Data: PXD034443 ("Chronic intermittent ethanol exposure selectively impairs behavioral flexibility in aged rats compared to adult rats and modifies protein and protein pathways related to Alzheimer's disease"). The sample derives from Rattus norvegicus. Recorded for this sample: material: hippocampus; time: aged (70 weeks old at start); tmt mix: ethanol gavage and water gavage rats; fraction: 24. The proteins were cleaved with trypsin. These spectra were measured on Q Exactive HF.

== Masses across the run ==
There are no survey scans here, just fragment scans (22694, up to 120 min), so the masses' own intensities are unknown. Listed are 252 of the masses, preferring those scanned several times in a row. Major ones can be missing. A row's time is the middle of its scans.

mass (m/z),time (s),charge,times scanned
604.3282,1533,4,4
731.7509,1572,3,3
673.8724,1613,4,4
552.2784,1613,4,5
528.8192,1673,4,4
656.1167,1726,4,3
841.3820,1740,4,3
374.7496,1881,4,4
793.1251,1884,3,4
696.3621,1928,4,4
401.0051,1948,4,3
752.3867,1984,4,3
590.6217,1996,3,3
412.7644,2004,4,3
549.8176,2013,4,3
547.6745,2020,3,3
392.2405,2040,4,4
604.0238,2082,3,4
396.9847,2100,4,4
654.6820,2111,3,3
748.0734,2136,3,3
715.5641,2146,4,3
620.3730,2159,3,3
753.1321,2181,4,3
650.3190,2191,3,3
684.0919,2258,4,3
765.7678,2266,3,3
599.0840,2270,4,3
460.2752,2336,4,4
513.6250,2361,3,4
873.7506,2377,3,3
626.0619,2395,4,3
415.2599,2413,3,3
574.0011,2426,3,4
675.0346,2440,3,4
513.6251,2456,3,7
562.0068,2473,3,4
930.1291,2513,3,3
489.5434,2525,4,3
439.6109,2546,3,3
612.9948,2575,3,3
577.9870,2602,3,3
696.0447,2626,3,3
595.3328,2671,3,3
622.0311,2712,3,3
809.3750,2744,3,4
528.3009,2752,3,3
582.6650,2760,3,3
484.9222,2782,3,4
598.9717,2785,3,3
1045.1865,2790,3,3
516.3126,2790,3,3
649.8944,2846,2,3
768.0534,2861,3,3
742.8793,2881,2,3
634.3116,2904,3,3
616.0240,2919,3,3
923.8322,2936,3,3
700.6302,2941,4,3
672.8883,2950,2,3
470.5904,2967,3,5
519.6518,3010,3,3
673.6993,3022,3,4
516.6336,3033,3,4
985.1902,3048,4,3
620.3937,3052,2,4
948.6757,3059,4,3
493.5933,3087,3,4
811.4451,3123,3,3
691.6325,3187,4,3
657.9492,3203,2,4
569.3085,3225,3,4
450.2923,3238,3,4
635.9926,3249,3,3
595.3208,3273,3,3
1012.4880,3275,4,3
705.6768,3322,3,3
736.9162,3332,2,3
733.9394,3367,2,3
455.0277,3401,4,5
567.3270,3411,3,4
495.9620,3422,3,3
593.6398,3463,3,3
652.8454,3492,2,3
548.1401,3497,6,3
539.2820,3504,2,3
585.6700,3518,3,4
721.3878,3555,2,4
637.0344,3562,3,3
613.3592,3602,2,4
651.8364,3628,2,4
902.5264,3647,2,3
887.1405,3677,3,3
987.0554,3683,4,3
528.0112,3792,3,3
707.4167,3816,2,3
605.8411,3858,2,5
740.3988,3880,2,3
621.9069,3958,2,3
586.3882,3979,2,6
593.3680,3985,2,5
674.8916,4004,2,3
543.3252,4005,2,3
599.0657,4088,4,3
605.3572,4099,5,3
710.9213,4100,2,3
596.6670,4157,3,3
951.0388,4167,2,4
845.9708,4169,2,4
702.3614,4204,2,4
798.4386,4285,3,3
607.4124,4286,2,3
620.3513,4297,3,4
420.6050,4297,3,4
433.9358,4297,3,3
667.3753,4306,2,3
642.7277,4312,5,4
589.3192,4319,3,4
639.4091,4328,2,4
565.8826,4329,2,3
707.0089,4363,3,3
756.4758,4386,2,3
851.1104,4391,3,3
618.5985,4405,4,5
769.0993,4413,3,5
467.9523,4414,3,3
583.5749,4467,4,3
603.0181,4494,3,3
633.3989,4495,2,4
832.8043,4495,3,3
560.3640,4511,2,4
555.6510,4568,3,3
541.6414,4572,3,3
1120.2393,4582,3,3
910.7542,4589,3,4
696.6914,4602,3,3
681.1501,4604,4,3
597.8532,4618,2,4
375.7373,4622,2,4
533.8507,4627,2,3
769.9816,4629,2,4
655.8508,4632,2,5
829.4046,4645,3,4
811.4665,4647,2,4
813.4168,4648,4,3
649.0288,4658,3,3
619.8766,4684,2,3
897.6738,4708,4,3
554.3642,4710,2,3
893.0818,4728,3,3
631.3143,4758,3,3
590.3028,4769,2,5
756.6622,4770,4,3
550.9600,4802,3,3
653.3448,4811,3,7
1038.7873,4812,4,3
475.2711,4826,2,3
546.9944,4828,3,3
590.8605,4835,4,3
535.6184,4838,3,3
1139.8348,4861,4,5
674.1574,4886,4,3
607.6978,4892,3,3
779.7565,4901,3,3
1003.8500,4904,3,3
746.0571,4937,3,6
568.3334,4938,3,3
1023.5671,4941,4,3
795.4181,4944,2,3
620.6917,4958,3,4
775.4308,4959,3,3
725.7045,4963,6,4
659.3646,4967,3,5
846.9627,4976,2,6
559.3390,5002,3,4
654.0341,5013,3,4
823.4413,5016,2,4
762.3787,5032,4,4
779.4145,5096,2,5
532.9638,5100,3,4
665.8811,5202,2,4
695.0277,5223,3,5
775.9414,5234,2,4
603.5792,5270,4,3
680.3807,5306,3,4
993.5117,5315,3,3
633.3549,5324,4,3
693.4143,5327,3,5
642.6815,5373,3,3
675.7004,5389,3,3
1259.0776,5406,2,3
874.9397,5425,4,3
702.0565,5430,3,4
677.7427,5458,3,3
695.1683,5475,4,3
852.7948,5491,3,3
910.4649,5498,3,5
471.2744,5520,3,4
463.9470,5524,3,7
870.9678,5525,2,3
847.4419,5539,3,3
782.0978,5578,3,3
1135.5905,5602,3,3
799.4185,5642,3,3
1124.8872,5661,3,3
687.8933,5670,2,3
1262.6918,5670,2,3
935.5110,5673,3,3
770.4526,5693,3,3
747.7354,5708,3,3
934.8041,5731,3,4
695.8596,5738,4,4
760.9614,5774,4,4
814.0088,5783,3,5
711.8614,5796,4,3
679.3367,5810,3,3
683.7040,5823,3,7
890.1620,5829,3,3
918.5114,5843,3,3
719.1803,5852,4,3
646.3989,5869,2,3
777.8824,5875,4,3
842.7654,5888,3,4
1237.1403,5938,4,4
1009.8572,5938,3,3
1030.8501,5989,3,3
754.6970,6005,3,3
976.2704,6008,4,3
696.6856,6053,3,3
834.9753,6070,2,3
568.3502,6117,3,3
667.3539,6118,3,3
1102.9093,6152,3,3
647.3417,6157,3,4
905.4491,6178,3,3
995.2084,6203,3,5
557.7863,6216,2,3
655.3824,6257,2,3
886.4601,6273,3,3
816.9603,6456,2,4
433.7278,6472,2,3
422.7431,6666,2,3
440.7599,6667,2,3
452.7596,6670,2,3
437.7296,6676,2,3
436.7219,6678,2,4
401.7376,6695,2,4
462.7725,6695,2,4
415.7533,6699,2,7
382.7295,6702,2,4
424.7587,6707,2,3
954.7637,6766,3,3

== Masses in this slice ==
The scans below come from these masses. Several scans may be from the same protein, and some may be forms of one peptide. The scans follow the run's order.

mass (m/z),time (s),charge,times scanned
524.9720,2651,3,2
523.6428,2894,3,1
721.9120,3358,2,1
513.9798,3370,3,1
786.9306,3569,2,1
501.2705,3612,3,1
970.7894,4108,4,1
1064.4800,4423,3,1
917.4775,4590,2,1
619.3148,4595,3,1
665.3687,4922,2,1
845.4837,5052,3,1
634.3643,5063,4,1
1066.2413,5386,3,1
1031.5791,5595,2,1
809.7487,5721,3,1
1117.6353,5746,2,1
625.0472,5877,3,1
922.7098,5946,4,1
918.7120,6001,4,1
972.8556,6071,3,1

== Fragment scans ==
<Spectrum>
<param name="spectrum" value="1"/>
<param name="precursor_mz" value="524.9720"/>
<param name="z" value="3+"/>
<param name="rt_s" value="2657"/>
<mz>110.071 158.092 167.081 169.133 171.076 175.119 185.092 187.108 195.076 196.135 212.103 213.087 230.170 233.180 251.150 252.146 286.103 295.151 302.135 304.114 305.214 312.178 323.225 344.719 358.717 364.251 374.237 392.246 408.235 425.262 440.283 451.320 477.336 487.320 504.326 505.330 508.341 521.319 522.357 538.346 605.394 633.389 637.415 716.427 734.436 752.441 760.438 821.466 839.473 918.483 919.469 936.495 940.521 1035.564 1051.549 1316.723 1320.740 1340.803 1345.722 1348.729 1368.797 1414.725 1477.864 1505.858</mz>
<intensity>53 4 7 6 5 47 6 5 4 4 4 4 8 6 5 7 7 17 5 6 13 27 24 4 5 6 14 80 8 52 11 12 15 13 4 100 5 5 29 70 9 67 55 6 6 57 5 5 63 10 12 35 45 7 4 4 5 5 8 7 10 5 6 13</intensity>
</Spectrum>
Plausible peptides: {"[TMTpro]-SLQTSDVIIHR": "near certain"}
Fragment ions: immonium H (110.071), y1-NH3 (158.092), y1 (175.119), int. IH (251.150), int. TSD-H2O (286.103), y2-NH3 (295.151), int. SDV (302.135), int. TSD (304.114), tag ion (305.214), y2 (312.178), a1 (364.251), b1 (392.246), y3-NH3 (408.235), y3 (425.262), a2 (477.336), b2-H2O (487.320), b2 (505.330), y4-NH3 (521.319), y4 (538.346), a3 (605.394), b3 (633.389), y5 (637.415), b4-H2O (716.427), b4 (734.436), y6 (752.441), b5 (821.466), y7 (839.473), b6-H2O (918.483), b6-NH3 (919.469), b6 (936.495), y8 (940.521), b7 (1035.564), y9-NH3 (1051.549)

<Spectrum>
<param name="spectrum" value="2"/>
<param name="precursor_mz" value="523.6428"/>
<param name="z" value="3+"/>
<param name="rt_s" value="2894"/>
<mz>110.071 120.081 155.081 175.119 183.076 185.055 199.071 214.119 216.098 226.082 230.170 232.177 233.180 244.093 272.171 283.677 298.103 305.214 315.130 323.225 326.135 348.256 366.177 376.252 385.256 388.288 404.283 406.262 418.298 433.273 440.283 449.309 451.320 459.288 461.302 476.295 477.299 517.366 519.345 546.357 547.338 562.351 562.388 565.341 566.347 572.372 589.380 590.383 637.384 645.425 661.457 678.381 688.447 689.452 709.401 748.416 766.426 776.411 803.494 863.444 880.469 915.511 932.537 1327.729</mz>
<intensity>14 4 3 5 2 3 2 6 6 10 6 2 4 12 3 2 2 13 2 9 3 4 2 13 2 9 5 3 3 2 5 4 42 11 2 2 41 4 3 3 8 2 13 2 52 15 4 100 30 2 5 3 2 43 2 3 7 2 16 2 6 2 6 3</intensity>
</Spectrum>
Plausible peptides: {"[TMTpro]-ATLVNEADK[TMTpro]": "near certain"}
Fragment ions: int. VN (214.119), int. NE-CO (216.098), int. NE-H2O (226.082), int. NE (244.093), y2 2+ (283.677), tag ion (305.214), int. NEA (315.130), a1 (348.256), b1 (376.252), a2 (449.309), y1 (451.320), b2-H2O (459.288), b2 (477.299), a3 (562.388), y2 (566.347), b3-H2O (572.372), b3 (590.383), y3 (637.384), a4 (661.457), b4 (689.452), y4-H2O (748.416), y4 (766.426), b5 (803.494), y5-NH3 (863.444), y5 (880.469), b6-NH3 (915.511), b6 (932.537)

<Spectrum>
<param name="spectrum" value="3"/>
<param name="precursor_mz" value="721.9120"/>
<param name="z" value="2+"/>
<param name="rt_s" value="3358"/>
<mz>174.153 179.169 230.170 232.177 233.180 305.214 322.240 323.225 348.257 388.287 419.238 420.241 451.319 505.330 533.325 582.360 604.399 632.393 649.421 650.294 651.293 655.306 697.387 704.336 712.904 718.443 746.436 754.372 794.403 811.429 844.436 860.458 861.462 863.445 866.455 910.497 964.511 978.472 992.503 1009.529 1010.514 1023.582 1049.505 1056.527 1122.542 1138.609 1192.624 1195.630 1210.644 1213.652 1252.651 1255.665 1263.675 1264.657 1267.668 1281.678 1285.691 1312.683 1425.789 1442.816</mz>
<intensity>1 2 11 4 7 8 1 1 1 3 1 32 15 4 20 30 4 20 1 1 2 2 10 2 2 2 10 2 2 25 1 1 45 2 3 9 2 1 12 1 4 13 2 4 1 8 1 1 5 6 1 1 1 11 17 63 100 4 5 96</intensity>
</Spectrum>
Plausible peptides: {"[TMTpro]-DLVNDMK[TMTpro]": "near certain"}
Fragment ions: tag ion (305.214), b1 (420.241), y1 (451.319), a2 (505.330), b2 (533.325), y2 (582.360), a3 (604.399), b3 (632.393), y3 (697.387), parent-H2O 2+ (712.904), a4 (718.443), b4 (746.436), y4-NH3 (794.403), y4 (811.429), b5-NH3 (844.436), b5 (861.462), y5 (910.497), a6 (964.511), b6 (992.503), y6 (1023.582), parent (1442.816)

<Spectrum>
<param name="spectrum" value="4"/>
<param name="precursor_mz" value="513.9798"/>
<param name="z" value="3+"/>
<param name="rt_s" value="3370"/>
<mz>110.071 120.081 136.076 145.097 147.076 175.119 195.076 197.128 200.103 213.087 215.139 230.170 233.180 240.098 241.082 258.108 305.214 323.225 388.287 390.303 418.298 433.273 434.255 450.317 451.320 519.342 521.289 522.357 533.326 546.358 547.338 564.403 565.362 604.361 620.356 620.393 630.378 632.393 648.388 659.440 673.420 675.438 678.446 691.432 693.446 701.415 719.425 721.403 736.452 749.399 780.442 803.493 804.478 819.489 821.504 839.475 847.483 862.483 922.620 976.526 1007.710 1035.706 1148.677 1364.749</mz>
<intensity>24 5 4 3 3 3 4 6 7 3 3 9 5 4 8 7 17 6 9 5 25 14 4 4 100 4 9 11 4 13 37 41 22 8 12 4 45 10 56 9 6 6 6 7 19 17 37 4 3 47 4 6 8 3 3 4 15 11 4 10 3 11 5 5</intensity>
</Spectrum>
Plausible peptides: {"[TMTpro]-LETAQELK[TMTpro]": "near certain"}
Fragment ions: int. AQ (200.103), int. QE-H2O (240.098), int. QE (258.108), tag ion (305.214), a1 (390.303), b1 (418.298), y1 (451.320), a2 (519.342), b2 (547.338), y2 (564.403), a3 (620.393), b3-H2O (630.378), b3 (648.388), y3-H2O (675.438), a4 (691.432), y3 (693.446), b4-H2O (701.415), b4 (719.425), y4-H2O (803.493), y4-NH3 (804.478), a5 (819.489), y4 (821.504), b5 (847.483), b6 (976.526)

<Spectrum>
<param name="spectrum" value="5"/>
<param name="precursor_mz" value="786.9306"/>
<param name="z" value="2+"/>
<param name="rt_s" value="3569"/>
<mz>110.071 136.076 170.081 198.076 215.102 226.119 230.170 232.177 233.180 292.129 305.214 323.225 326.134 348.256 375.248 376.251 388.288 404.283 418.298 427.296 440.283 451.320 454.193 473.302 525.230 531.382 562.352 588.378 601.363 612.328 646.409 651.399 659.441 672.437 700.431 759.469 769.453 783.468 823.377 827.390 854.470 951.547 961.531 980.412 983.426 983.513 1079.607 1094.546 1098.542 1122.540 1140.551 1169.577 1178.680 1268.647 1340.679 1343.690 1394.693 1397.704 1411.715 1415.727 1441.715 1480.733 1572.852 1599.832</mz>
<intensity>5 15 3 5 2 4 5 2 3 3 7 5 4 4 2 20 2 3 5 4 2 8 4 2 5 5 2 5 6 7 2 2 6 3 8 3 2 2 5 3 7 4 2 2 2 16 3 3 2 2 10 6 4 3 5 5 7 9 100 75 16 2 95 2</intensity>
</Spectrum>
Plausible peptides: {"[TMTpro]-VADEAFYK[TMTpro] with a sodium ion in place of a proton (+21.982 Da) (unlocalised)": "toss-up"}
Fragment ions: immonium Y (136.076), tag ion (305.214), b1 (404.283), y1 (451.320), b3 (612.328), y5 (961.531), a7 (1094.546), y6 (1098.542), b7 (1122.540), y7 (1169.577), parent (1572.852)

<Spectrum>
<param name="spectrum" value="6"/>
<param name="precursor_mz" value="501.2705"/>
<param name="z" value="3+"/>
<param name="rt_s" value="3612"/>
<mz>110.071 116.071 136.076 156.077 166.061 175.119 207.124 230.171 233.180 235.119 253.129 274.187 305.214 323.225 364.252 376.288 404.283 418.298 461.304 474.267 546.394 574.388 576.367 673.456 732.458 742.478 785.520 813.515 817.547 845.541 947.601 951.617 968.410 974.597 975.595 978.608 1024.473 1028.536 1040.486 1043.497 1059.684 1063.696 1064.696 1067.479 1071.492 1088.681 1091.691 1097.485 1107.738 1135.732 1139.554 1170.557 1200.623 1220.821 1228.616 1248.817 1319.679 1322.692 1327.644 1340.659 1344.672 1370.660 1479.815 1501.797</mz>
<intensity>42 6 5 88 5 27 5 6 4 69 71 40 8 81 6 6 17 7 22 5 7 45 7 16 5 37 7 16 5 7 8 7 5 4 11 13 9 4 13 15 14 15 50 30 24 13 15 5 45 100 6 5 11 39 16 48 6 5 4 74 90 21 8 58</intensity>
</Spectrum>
Plausible peptides: not identified

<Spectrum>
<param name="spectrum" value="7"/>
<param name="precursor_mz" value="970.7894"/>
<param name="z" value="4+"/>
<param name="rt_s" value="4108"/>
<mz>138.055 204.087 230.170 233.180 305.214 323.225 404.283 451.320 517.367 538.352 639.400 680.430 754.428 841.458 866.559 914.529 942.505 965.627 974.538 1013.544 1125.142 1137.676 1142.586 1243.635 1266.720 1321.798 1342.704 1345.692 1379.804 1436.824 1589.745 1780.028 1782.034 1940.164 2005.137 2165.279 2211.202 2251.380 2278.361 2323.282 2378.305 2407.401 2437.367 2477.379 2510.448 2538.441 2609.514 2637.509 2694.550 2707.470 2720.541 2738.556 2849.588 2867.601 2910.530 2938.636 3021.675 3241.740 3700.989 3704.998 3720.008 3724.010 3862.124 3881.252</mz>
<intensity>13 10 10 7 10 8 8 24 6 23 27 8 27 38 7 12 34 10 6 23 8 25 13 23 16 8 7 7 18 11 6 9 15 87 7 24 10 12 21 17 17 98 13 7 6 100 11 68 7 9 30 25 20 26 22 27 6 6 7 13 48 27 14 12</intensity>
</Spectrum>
Plausible peptides: {"[TMTpro]-K[TMTpro]EVGDELGAK[TMTpro]PQLEMVTEATSDTSK[TMTpro]": "near certain"}
Fragment ions: tag ion (305.214), y1 (451.320), y2 (538.352), y3 (639.400), y4 (754.428), y5 (841.458), b2 (866.559), y6 (942.505), b3 (965.627), y7 (1013.544), b5 (1137.676), y8 (1142.586), y9 (1243.635), b6 (1266.720), y10 (1342.704), b7 (1379.804), b8 (1436.824), b10 (1940.164), b12 (2165.279), b13 (2278.361), b14 (2407.401), a15 (2510.448), b15 (2538.441), a16 (2609.514), b16 (2637.509), b17-H2O (2720.541), b17 (2738.556), b18-H2O (2849.588), b18 (2867.601), b19 (2938.636), b20-H2O (3021.675), b22 (3241.740)

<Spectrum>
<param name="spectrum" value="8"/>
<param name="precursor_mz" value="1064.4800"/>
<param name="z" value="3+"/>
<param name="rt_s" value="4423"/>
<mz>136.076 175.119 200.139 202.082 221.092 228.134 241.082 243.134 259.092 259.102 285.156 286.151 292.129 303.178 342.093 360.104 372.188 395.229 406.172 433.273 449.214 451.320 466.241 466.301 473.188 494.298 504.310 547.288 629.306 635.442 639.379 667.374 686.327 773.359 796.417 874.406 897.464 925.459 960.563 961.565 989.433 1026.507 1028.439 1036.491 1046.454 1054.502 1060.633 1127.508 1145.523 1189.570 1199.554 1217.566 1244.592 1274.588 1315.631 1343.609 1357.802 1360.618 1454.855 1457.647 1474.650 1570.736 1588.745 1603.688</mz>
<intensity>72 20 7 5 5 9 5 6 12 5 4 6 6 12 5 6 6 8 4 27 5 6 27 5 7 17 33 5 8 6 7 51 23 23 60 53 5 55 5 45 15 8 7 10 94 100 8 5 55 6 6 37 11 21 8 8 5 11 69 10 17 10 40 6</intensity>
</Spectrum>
Plausible peptides: {"[TMTpro]-QAYEEEYGSNLEDDVVGDTSGYYQR": "near certain"}
Fragment ions: immonium Y (136.076), y1 (175.119), int. NL-CO (200.139), int. SN (202.082), int. YG (221.092), int. NL (228.134), int. EE-H2O (241.082), int. LE (243.134), int. EE (259.092), int. GSN (259.102), y2-NH3 (286.151), int. YQ (292.129), y2 (303.178), int. EDD-H2O (342.093), int. EDD (360.104), int. GSNL (372.188), b1 (433.273), y3-NH3 (449.214), y3 (466.241), int. LEDD (473.188), b2 (504.310), y4 (629.306), a3 (639.379), b3 (667.374), y5 (686.327), y6 (773.359), b4 (796.417), y7 (874.406), a5 (897.464), b5 (925.459), y8 (989.433), a6 (1026.507), y9-H2O (1028.439), b6-H2O (1036.491), y9 (1046.454), b6 (1054.502), y10-H2O (1127.508), y10 (1145.523), a7 (1189.570), b7-H2O (1199.554), b7 (1217.566), y11 (1244.592), b8 (1274.588), b9-H2O (1343.609), b10-H2O (1457.647), y13 (1474.650), b11-H2O (1570.736), b11 (1588.745), y14 (1603.688)

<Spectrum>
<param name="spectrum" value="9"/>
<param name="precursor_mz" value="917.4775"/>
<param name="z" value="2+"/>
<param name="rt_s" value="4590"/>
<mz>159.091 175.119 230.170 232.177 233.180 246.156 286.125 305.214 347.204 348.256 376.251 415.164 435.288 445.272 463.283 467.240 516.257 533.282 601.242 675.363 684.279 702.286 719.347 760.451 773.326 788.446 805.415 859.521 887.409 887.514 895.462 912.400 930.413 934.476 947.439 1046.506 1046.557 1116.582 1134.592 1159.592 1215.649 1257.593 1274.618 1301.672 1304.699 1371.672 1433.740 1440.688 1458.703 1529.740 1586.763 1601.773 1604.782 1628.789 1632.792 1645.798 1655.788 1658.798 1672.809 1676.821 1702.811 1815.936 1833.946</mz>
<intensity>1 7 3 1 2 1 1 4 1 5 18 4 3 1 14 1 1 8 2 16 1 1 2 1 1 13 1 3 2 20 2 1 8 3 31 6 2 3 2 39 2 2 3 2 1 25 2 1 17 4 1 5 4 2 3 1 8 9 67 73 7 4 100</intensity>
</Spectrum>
Plausible peptides: {"[TMTpro]-ASPDLVPMGEWTAR": "near certain"}
Fragment ions: immonium W (159.091), y1 (175.119), y2 (246.156), tag ion (305.214), y3 (347.204), a1 (348.256), b1 (376.251), int. PMGE (415.164), a2 (435.288), b2-H2O (445.272), b2 (463.283), y4-NH3 (516.257), y4 (533.282), int. PMGEW (601.242), b4 (675.363), y6 (719.347), a5 (760.451), b5 (788.446), a6 (859.521), b6 (887.514), y8-NH3 (930.413), y8 (947.439), y9 (1046.506), y10 (1159.592), y11-NH3 (1257.593), y11 (1274.618), b10 (1301.672), y12 (1371.672), y13-H2O (1440.688), y13 (1458.703), parent (1833.946)

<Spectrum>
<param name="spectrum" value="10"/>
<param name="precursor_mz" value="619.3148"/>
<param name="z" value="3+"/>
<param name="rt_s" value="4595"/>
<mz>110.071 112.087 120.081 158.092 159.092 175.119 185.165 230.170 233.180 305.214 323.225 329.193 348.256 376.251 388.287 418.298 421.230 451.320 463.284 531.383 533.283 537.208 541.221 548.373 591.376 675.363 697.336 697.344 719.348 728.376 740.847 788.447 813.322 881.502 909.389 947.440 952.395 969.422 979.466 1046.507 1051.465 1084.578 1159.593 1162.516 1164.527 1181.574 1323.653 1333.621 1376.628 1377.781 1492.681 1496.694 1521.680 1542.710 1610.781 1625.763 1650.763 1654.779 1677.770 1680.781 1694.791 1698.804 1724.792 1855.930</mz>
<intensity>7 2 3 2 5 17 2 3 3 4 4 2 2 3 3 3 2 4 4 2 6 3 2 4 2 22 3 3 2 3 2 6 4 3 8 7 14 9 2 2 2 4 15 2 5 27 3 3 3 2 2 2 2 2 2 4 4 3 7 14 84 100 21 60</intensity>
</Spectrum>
Relative to scan 9, the neutral mass is about 21.98 Da heavier. The peaks in common include that scan's b1, b2, y1, y4, y6, y8, y9 and y10. Moved by the same mass: that scan's b4 to 697.344, b10 to 1323.653.
Plausible peptides: {"[TMTpro]-ASPDLVPMGEWTAR and a sodium ion in place of a proton (+21.982 Da), position not fixed by the fragments": "very likely"}
Fragment ions: immonium R-NH3 (112.087), y1-NH3 (158.092), immonium W (159.092), y1 (175.119), tag ion (305.214), y3-H2O (329.193), a1 (348.256), b1 (376.251), b2 (463.284), y4 (533.283), y12 2+ (697.336), b4 (697.344), y6 (719.348), y13 2+ (740.847), y8 (947.440), y9 (1046.507), y10 (1159.593), b10 (1323.653), y12-NH3 (1376.628), b12 (1610.781), parent (1855.930)

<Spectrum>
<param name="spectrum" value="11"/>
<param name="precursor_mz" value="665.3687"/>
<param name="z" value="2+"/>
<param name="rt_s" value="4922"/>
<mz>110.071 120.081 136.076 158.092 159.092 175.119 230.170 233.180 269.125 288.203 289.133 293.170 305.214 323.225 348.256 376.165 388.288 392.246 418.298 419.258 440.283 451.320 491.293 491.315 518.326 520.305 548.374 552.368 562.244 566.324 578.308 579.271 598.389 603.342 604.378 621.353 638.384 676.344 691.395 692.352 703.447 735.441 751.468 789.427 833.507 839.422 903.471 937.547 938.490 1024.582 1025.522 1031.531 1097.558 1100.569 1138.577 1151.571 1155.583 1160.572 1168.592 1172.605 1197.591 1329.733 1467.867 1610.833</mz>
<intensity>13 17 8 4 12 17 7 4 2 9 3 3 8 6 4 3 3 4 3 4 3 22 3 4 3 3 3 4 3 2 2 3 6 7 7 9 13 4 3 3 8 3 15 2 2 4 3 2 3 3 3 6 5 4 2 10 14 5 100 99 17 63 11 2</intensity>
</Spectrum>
Plausible peptides: {"[TMTpro]-SVFLWSMR": "near certain"}
Fragment ions: immonium F (120.081), y1-NH3 (158.092), immonium W (159.092), y1 (175.119), y2-NH3 (289.133), tag ion (305.214), y3-NH3 (376.165), b1 (392.246), b2 (491.315), y4-NH3 (562.244), y4 (579.271), b3 (638.384), y5 (692.352), b4 (751.468), y6 (839.422), b5 (937.547), y7 (938.490), b6 (1024.582), parent (1329.733)

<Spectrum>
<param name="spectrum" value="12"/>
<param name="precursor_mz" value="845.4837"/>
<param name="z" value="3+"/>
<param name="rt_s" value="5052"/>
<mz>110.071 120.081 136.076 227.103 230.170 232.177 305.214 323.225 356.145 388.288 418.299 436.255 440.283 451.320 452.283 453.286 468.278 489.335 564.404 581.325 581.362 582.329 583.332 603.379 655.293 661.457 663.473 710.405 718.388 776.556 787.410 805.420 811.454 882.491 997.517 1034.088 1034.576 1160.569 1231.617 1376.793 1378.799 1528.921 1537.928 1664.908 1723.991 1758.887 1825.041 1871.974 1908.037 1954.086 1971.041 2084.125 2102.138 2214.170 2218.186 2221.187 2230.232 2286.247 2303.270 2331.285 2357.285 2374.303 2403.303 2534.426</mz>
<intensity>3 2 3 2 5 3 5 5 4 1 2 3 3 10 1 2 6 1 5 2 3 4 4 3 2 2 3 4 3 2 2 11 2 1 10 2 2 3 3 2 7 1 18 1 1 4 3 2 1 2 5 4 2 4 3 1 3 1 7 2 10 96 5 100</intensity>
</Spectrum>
Plausible peptides: {"[TMTpro]-YLETADYAIREEIVLK[TMTpro]": "near certain"}
Fragment ions: immonium Y (136.076), tag ion (305.214), a1 (440.283), y1 (451.320), b1 (468.278), y2 (564.404), b2 (581.362), y3 (663.473), b3 (710.405), y4 (776.556), b4 (811.454), b5 (882.491), b6 (997.517), y15 2+ (1034.088), b8 (1231.617), y10 (1537.928), y12 (1723.991), b12 (1758.887), y13 (1825.041), b13 (1871.974), y14 (1954.086), b14 (1971.041), b15 (2084.125), parent (2534.426)

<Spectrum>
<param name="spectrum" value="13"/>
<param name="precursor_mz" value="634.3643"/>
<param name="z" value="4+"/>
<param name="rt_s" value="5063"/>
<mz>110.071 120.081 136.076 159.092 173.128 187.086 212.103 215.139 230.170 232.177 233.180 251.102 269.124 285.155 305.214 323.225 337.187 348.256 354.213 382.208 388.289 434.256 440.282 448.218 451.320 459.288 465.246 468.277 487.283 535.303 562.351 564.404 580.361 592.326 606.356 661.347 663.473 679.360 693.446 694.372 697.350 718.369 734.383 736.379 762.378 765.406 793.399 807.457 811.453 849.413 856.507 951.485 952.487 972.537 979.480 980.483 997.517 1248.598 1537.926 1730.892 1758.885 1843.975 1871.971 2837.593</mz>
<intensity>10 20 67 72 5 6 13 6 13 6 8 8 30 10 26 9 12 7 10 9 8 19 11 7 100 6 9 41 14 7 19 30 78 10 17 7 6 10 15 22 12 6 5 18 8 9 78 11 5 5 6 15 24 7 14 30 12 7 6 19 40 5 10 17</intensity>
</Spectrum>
Same neutral mass as scan 12, at another charge and at about the same time. The peaks in common include scan 12's b4, b6, b12, b13, y1, y2, y3 and y10.
Plausible peptides: {"[TMTpro]-YLETADYAIREEIVLK[TMTpro]": "very likely"}
Fragment ions: immonium Y (136.076), tag ion (305.214), a1 (440.282), y1 (451.320), b1 (468.277), y2 (564.404), y3 (663.473), b4 (811.453), b6 (997.517), y10 (1537.926), a12 (1730.892), b12 (1758.885), a13 (1843.975), b13 (1871.971)

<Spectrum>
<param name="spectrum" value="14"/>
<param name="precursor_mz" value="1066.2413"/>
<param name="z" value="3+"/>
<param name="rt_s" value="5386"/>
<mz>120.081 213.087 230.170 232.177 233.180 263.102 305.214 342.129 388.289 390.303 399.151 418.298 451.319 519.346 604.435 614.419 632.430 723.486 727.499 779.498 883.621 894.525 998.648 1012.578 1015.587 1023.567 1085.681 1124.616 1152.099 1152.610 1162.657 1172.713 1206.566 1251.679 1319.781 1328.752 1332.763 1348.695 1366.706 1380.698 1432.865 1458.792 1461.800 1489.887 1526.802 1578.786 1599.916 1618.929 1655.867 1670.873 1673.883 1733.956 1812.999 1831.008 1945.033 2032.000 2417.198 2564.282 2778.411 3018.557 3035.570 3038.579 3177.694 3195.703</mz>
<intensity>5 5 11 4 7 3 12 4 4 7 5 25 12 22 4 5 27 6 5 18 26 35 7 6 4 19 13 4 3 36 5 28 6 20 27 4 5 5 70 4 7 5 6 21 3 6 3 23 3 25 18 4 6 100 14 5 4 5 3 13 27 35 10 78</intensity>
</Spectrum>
Plausible peptides: {"[TMTpro]-LTIFDEEVDPDEGLFSSDK[TMTpro]K[TMTpro]": "near certain"}
Fragment ions: immonium F (120.081), int. DP (213.087), int. FD (263.102), tag ion (305.214), int. PDE (342.129), a1 (390.303), int. PDEG (399.151), b1 (418.298), y1 (451.319), b2 (519.346), a3 (604.435), b3-H2O (614.419), b3 (632.430), b4 (779.498), y2 (883.621), b5 (894.525), y3 (998.648), b6 (1023.567), y4 (1085.681), a7 (1124.616), y15 2+ (1152.099), b7 (1152.610), y5 (1172.713), b8 (1251.679), y6 (1319.781), b9-H2O (1348.695), b9 (1366.706), y7 (1432.865), y8 (1489.887), b11 (1578.786), y9 (1618.929), y10 (1733.956), y11-H2O (1812.999), y11 (1831.008)

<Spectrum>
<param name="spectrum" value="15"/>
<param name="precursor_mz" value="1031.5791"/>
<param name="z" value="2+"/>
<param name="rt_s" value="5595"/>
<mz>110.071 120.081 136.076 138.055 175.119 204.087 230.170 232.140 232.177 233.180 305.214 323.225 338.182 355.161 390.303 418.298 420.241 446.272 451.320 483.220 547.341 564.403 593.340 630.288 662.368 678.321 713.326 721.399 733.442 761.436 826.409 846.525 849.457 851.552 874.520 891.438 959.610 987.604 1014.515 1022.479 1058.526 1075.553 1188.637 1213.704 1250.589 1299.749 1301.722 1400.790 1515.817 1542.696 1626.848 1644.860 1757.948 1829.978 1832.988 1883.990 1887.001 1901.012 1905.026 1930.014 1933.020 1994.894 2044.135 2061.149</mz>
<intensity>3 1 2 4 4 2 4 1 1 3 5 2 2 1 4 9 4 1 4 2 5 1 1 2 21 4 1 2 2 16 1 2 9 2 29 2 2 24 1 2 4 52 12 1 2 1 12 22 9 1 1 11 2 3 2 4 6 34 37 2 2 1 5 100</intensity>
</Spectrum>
Plausible peptides: {"[TMTpro]-LEDVLIPEQQFTLGR": "near certain"}
Fragment ions: immonium F (120.081), y1 (175.119), y2 (232.140), tag ion (305.214), int. PEQ (355.161), a1 (390.303), b1 (418.298), y4 (446.272), int. PEQQ (483.220), b2 (547.341), y5 (593.340), int. PEQQF (630.288), b3 (662.368), y6 (721.399), a4 (733.442), b4 (761.436), a5 (846.525), y7 (849.457), b5 (874.520), a6 (959.610), b6 (987.604), y9-NH3 (1058.526), y9 (1075.553), y10 (1188.637), b8 (1213.704), y11 (1301.722), y12 (1400.790), y13 (1515.817), y14-H2O (1626.848), y14 (1644.860)

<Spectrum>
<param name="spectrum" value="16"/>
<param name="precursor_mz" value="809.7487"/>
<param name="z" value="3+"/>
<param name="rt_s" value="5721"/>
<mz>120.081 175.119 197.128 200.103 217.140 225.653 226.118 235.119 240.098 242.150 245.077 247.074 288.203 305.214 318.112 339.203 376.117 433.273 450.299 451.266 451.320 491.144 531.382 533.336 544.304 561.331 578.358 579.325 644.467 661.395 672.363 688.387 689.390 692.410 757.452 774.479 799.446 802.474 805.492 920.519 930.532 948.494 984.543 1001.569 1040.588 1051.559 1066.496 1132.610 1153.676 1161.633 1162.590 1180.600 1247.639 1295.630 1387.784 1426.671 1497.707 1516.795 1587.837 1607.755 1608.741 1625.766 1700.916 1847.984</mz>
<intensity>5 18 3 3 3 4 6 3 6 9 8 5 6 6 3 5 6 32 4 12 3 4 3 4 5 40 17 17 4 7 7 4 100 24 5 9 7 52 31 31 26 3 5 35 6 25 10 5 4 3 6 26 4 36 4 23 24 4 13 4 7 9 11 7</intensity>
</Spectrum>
Plausible peptides: {"[TMTpro]-QQQIQAMDEMDILQYIR": "near certain"}
Fragment ions: y1 (175.119), int. QA (200.103), int. QI (242.150), int. DE (245.077), int. MD (247.074), y2 (288.203), tag ion (305.214), int. AMD (318.112), int. MDE (376.117), b1 (433.273), y3 (451.266), int. DEMD (491.144), a2 (533.336), b2-NH3 (544.304), b2 (561.331), y4 (579.325), a3 (661.395), b3-NH3 (672.363), b3 (689.390), y5 (692.410), a4 (774.479), b4 (802.474), y6 (805.492), y7 (920.519), b5 (930.532), b6-NH3 (984.543), b6 (1001.569), y8 (1051.559), b7 (1132.610), y9-H2O (1162.590), y9 (1180.600), b8 (1247.639), y10 (1295.630), y11 (1426.671), y12 (1497.707), y13-H2O (1607.755), y13-NH3 (1608.741), y13 (1625.766)

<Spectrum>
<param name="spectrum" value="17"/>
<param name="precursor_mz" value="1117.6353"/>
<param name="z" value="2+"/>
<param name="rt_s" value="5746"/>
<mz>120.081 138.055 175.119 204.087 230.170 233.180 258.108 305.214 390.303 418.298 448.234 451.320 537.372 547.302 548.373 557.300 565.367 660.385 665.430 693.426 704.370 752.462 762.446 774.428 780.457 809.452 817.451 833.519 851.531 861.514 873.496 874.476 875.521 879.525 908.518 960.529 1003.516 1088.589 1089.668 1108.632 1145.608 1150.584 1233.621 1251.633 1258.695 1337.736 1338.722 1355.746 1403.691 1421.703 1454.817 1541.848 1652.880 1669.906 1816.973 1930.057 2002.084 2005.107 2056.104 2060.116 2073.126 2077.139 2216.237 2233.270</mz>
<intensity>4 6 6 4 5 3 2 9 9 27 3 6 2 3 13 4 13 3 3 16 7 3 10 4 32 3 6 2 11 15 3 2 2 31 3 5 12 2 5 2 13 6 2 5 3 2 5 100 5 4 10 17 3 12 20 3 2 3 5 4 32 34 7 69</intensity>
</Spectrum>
Plausible peptides: {"[TMTpro]-LFQSVPIGQSVNLVLC[Carbamidomethyl]R": "near certain"}
Fragment ions: immonium F (120.081), y1 (175.119), tag ion (305.214), a1 (390.303), b1 (418.298), y3 (448.234), a2 (537.372), y4 (547.302), b2 (565.367), y5 (660.385), a3 (665.430), b3 (693.426), a4 (752.462), b4-H2O (762.446), y6 (774.428), b4 (780.457), a5 (851.531), b5-H2O (861.514), y7 (873.496), b5 (879.525), y8 (960.529), y9 (1088.589), b7 (1089.668), parent-H2O 2+ (1108.632), y10 (1145.608), y11 (1258.695), y12-H2O (1337.736), y12-NH3 (1338.722), y12 (1355.746), y13 (1454.817), y14 (1541.848), y15-NH3 (1652.880), y15 (1669.906), y16 (1816.973)

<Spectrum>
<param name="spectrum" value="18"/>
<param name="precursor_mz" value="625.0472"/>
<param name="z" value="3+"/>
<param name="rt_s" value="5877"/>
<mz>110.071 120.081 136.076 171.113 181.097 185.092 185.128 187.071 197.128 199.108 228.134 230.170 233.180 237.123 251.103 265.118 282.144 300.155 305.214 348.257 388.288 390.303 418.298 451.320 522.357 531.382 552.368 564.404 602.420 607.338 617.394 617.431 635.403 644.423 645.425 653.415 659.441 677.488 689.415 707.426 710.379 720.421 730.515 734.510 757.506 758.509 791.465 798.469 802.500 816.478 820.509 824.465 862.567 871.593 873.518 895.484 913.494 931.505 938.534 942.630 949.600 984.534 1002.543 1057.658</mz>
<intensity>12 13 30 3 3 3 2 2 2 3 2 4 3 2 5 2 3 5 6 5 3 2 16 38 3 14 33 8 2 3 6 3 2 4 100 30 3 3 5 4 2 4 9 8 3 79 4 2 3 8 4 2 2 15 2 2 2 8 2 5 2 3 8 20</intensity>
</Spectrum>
Plausible peptides: {"[TMTpro]-LLNILADYTTK[TMTpro]": "near certain"}
Fragment ions: immonium Y (136.076), int. LA (185.128), int. AD (187.071), int. LN (228.134), int. YT-CO (237.123), int. YT (265.118), int. LAD (300.155), tag ion (305.214), a1 (390.303), b1 (418.298), y1 (451.320), b2 (531.382), y2 (552.368), a3 (617.431), y3-H2O (635.403), b3 (645.425), y3 (653.415), a4 (730.515), b4 (758.509), y4-H2O (798.469), y4 (816.478), b5 (871.593), y5-H2O (913.494), y5 (931.505), b6 (942.630), y6-H2O (984.534), y6 (1002.543), b7 (1057.658)

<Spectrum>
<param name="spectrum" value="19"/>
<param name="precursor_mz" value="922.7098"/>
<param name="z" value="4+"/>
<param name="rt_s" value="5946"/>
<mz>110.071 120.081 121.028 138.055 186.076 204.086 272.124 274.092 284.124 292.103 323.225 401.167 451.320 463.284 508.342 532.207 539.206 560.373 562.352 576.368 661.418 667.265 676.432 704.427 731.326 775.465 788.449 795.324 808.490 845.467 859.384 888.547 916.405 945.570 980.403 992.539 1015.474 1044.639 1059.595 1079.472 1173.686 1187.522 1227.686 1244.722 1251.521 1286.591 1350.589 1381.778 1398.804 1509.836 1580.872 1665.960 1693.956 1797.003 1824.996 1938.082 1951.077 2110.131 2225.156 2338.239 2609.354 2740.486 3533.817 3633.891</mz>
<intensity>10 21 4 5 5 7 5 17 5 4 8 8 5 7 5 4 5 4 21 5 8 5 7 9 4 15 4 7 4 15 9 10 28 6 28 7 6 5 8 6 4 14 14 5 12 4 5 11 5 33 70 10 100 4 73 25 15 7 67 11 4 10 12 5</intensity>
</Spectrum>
Plausible peptides: {"[TMTpro]-SALQAIGVEAHQAIMIGDDIVGDVGGAQQC[Carbamidomethyl]GM[Oxidation]R": "near certain"}
Fragment ions: immonium H (110.071), int. VGD (272.124), int. IGDD (401.167), b2 (463.284), y4 (539.206), b3 (576.368), y5 (667.265), a4 (676.432), b4 (704.427), y6-CH4SO (731.326), b5 (775.465), y6 (795.324), y8-CH4SO (859.384), b6 (888.547), y9-CH4SO (916.405), b7 (945.570), y9 (980.403), y10-CH4SO (1015.474), b8 (1044.639), y10 (1079.472), b9 (1173.686), y12-CH4SO (1187.522), b10-NH3 (1227.686), b10 (1244.722), y12 (1251.521), y13-CH4SO (1286.591), y13 (1350.589), b11 (1381.778), b12 (1509.836), b13 (1580.872), a14 (1665.960), b14 (1693.956), a15 (1797.003), b15 (1824.996), b16 (1938.082), b18 (2110.131), b19 (2225.156), b20 (2338.239), b23 (2609.354)

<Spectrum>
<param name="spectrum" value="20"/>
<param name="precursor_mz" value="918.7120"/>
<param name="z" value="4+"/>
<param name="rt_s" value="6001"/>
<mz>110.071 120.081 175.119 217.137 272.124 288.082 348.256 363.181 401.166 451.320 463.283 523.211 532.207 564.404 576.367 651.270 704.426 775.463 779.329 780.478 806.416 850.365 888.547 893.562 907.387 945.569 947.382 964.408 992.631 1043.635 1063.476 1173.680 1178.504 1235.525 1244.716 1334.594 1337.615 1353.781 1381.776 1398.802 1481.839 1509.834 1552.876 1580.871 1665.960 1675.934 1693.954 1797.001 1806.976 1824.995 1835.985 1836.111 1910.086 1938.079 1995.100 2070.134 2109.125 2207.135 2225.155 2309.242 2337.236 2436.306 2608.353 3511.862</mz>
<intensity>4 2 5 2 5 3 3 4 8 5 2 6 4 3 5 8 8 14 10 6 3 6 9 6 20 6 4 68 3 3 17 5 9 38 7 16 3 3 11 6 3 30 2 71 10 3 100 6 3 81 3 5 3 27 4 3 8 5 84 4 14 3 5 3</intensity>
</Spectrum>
Against scan 19, this peptide measures about 15.99 Da lighter. Shared peaks include that scan's b10, b11, b12, b13, b14, b15, b16 and b19. Shifted by that mass: that scan's y4 to 523.211, y5 to 651.270, y6 to 779.329, y9 to 964.408, y10 to 1063.476.
Plausible peptides: {"[TMTpro]-SALQAIGVEAHQAIMIGDDIVGDVGGAQQC[Carbamidomethyl]GMR": "near certain"}
Fragment ions: immonium H (110.071), y1 (175.119), int. VGD (272.124), int. GDD (288.082), y3 (363.181), int. IGDD (401.166), b2 (463.283), y4 (523.211), b3 (576.367), y5 (651.270), b4 (704.426), b5 (775.463), y6 (779.329), y7 (850.365), b6 (888.547), y8 (907.387), b7 (945.569), y9-NH3 (947.382), y9 (964.408), y10 (1063.476), b9 (1173.680), y11 (1178.504), y12 (1235.525), b10 (1244.716), y13 (1334.594), a11 (1353.781), b11 (1381.776), a12 (1481.839), b12 (1509.834), a13 (1552.876), b13 (1580.871), a14 (1665.960), b14-H2O (1675.934), b14 (1693.954), a15 (1797.001), b15-H2O (1806.976), b15 (1824.995), a16 (1910.086), b16 (1938.079), b17 (1995.100), b19-H2O (2207.135), b19 (2225.155)

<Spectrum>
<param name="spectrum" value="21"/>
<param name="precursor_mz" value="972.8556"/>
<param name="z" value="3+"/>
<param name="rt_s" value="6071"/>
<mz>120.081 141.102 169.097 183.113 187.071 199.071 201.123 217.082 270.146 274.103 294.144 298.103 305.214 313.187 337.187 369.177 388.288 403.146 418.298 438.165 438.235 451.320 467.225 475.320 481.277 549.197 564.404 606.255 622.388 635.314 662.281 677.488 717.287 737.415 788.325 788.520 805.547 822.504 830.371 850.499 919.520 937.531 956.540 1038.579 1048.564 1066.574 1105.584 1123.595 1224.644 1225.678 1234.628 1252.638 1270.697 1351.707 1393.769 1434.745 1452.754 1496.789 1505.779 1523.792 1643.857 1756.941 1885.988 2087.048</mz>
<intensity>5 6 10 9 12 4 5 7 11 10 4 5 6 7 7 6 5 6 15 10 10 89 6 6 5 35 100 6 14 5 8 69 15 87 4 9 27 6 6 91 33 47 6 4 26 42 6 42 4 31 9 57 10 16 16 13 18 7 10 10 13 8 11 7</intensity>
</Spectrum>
Plausible peptides: {"[TMTpro]-LGFDISEGEVTAPAPATC[Trioxidation]QILK[TMTpro]": "very likely"}
Fragment ions: immonium F (120.081), int. AP-CO (141.102), int. AP (169.097), int. IS-H2O (183.113), int. EG (187.071), int. SE-H2O (199.071), int. IS (201.123), int. SE (217.082), int. TAP (270.146), int. SEG (274.103), tag ion (305.214), int. APAP (337.187), int. SEGE (403.146), b1 (418.298), int. PAPAT (438.235), y1 (451.320), b2 (475.320), int. PATC[Trioxidation]Q (549.197), y2 (564.404), b3 (622.388), int. PATC[Trioxidation]QI (662.281), y3 (677.488), b4 (737.415), y4-NH3 (788.520), y4 (805.547), a5 (822.504), b5 (850.499), b6-H2O (919.520), b6 (937.531), y5 (956.540), a7 (1038.579), b7-H2O (1048.564), b7 (1066.574), b8-H2O (1105.584), b8 (1123.595), a9 (1224.644), y8 (1225.678), b9-H2O (1234.628), b9 (1252.638), b10 (1351.707), y10 (1393.769), b11-H2O (1434.745), b11 (1452.754), b12-H2O (1505.779), b12 (1523.792)

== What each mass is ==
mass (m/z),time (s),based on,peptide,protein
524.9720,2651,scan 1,[TMTpro]-SLQTSDVIIHR,Magi2
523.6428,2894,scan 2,[TMTpro]-ATLVNEADK[TMTpro],Anpep
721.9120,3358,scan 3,[TMTpro]-DLVNDMK[TMTpro],Anxa5
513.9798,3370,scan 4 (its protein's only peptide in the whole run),[TMTpro]-LETAQELK[TMTpro],Nup58 (rests on one peptide)
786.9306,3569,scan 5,"[TMTpro]-VADEAFYK[TMTpro] and a sodium ion in place of a proton (+21.982 Da), position not fixed by the fragments (only a guess)","Clta, if the peptide is right"
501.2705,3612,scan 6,unknown,-
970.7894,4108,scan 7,[TMTpro]-K[TMTpro]EVGDELGAK[TMTpro]PQLEMVTEATSDTSK[TMTpro],Lonp1
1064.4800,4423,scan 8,[TMTpro]-QAYEEEYGSNLEDDVVGDTSGYYQR,Anxa5
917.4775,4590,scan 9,[TMTpro]-ASPDLVPMGEWTAR,Ap2a1
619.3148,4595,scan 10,[TMTpro]-ASPDLVPMGEWTAR + a sodium ion in place of a proton (+21.982 Da) (site open),Ap2a1
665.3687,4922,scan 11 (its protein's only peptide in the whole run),[TMTpro]-SVFLWSMR,Wsb2 (rests on one peptide)
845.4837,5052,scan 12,[TMTpro]-YLETADYAIREEIVLK[TMTpro],Ap2a1
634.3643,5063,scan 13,[TMTpro]-YLETADYAIREEIVLK[TMTpro],Ap2a1
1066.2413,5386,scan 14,[TMTpro]-LTIFDEEVDPDEGLFSSDK[TMTpro]K[TMTpro],HCLS1-binding protein 3 (A6HAL7)
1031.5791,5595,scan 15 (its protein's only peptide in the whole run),[TMTpro]-LEDVLIPEQQFTLGR,Tyro3 (rests on one peptide)
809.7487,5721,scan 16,[TMTpro]-QQQIQAMDEMDILQYIR,HCLS1-binding protein 3 (A6HAL7)
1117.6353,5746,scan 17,[TMTpro]-LFQSVPIGQSVNLVLC[Carbamidomethyl]R,Magi2
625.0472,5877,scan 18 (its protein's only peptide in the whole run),[TMTpro]-LLNILADYTTK[TMTpro],Dennd1a (rests on one peptide)
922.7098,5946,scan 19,[TMTpro]-SALQAIGVEAHQAIMIGDDIVGDVGGAQQC[Carbamidomethyl]GM[Oxidation]R,Lhpp
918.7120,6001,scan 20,[TMTpro]-SALQAIGVEAHQAIMIGDDIVGDVGGAQQC[Carbamidomethyl]GMR,Lhpp
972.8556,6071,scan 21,[TMTpro]-LGFDISEGEVTAPAPATC[Trioxidation]QILK[TMTpro],Lhpp

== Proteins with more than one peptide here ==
- Scans 1 and 17: 2 peptides of Membrane-associated guanylate kinase, WW and PDZ domain-containing protein 2 (Magi2, O88382). These scans cover residues 492-508 and 915-925 of its 1277 residues.
- Scans 3 and 8: 2 peptides of Annexin A5 (Anxa5, P14668). These scans cover residues 62-68 and 125-149 of its 319 residues.
- Scans 9, 10, 12 and 13: 2 peptides of AP-2 complex subunit alpha (Ap2a1, A0A8I6A4J2). These scans cover residues 213-226 and 447-462 of its 1017 residues.
- Scans 14 and 16: 2 peptides of HCLS1-binding protein 3 (RGD1311331_predicted, A6HAL7). These scans cover residues 229-248 and 361-377 of its 395 residues.
- Scans 19, 20 and 21: 2 peptides of Phospholysine phosphohistidine inorganic pyrophosphate phosphatase (Lhpp, Q5I0D5). These scans cover residues 71-92 and 197-229 of its 270 residues.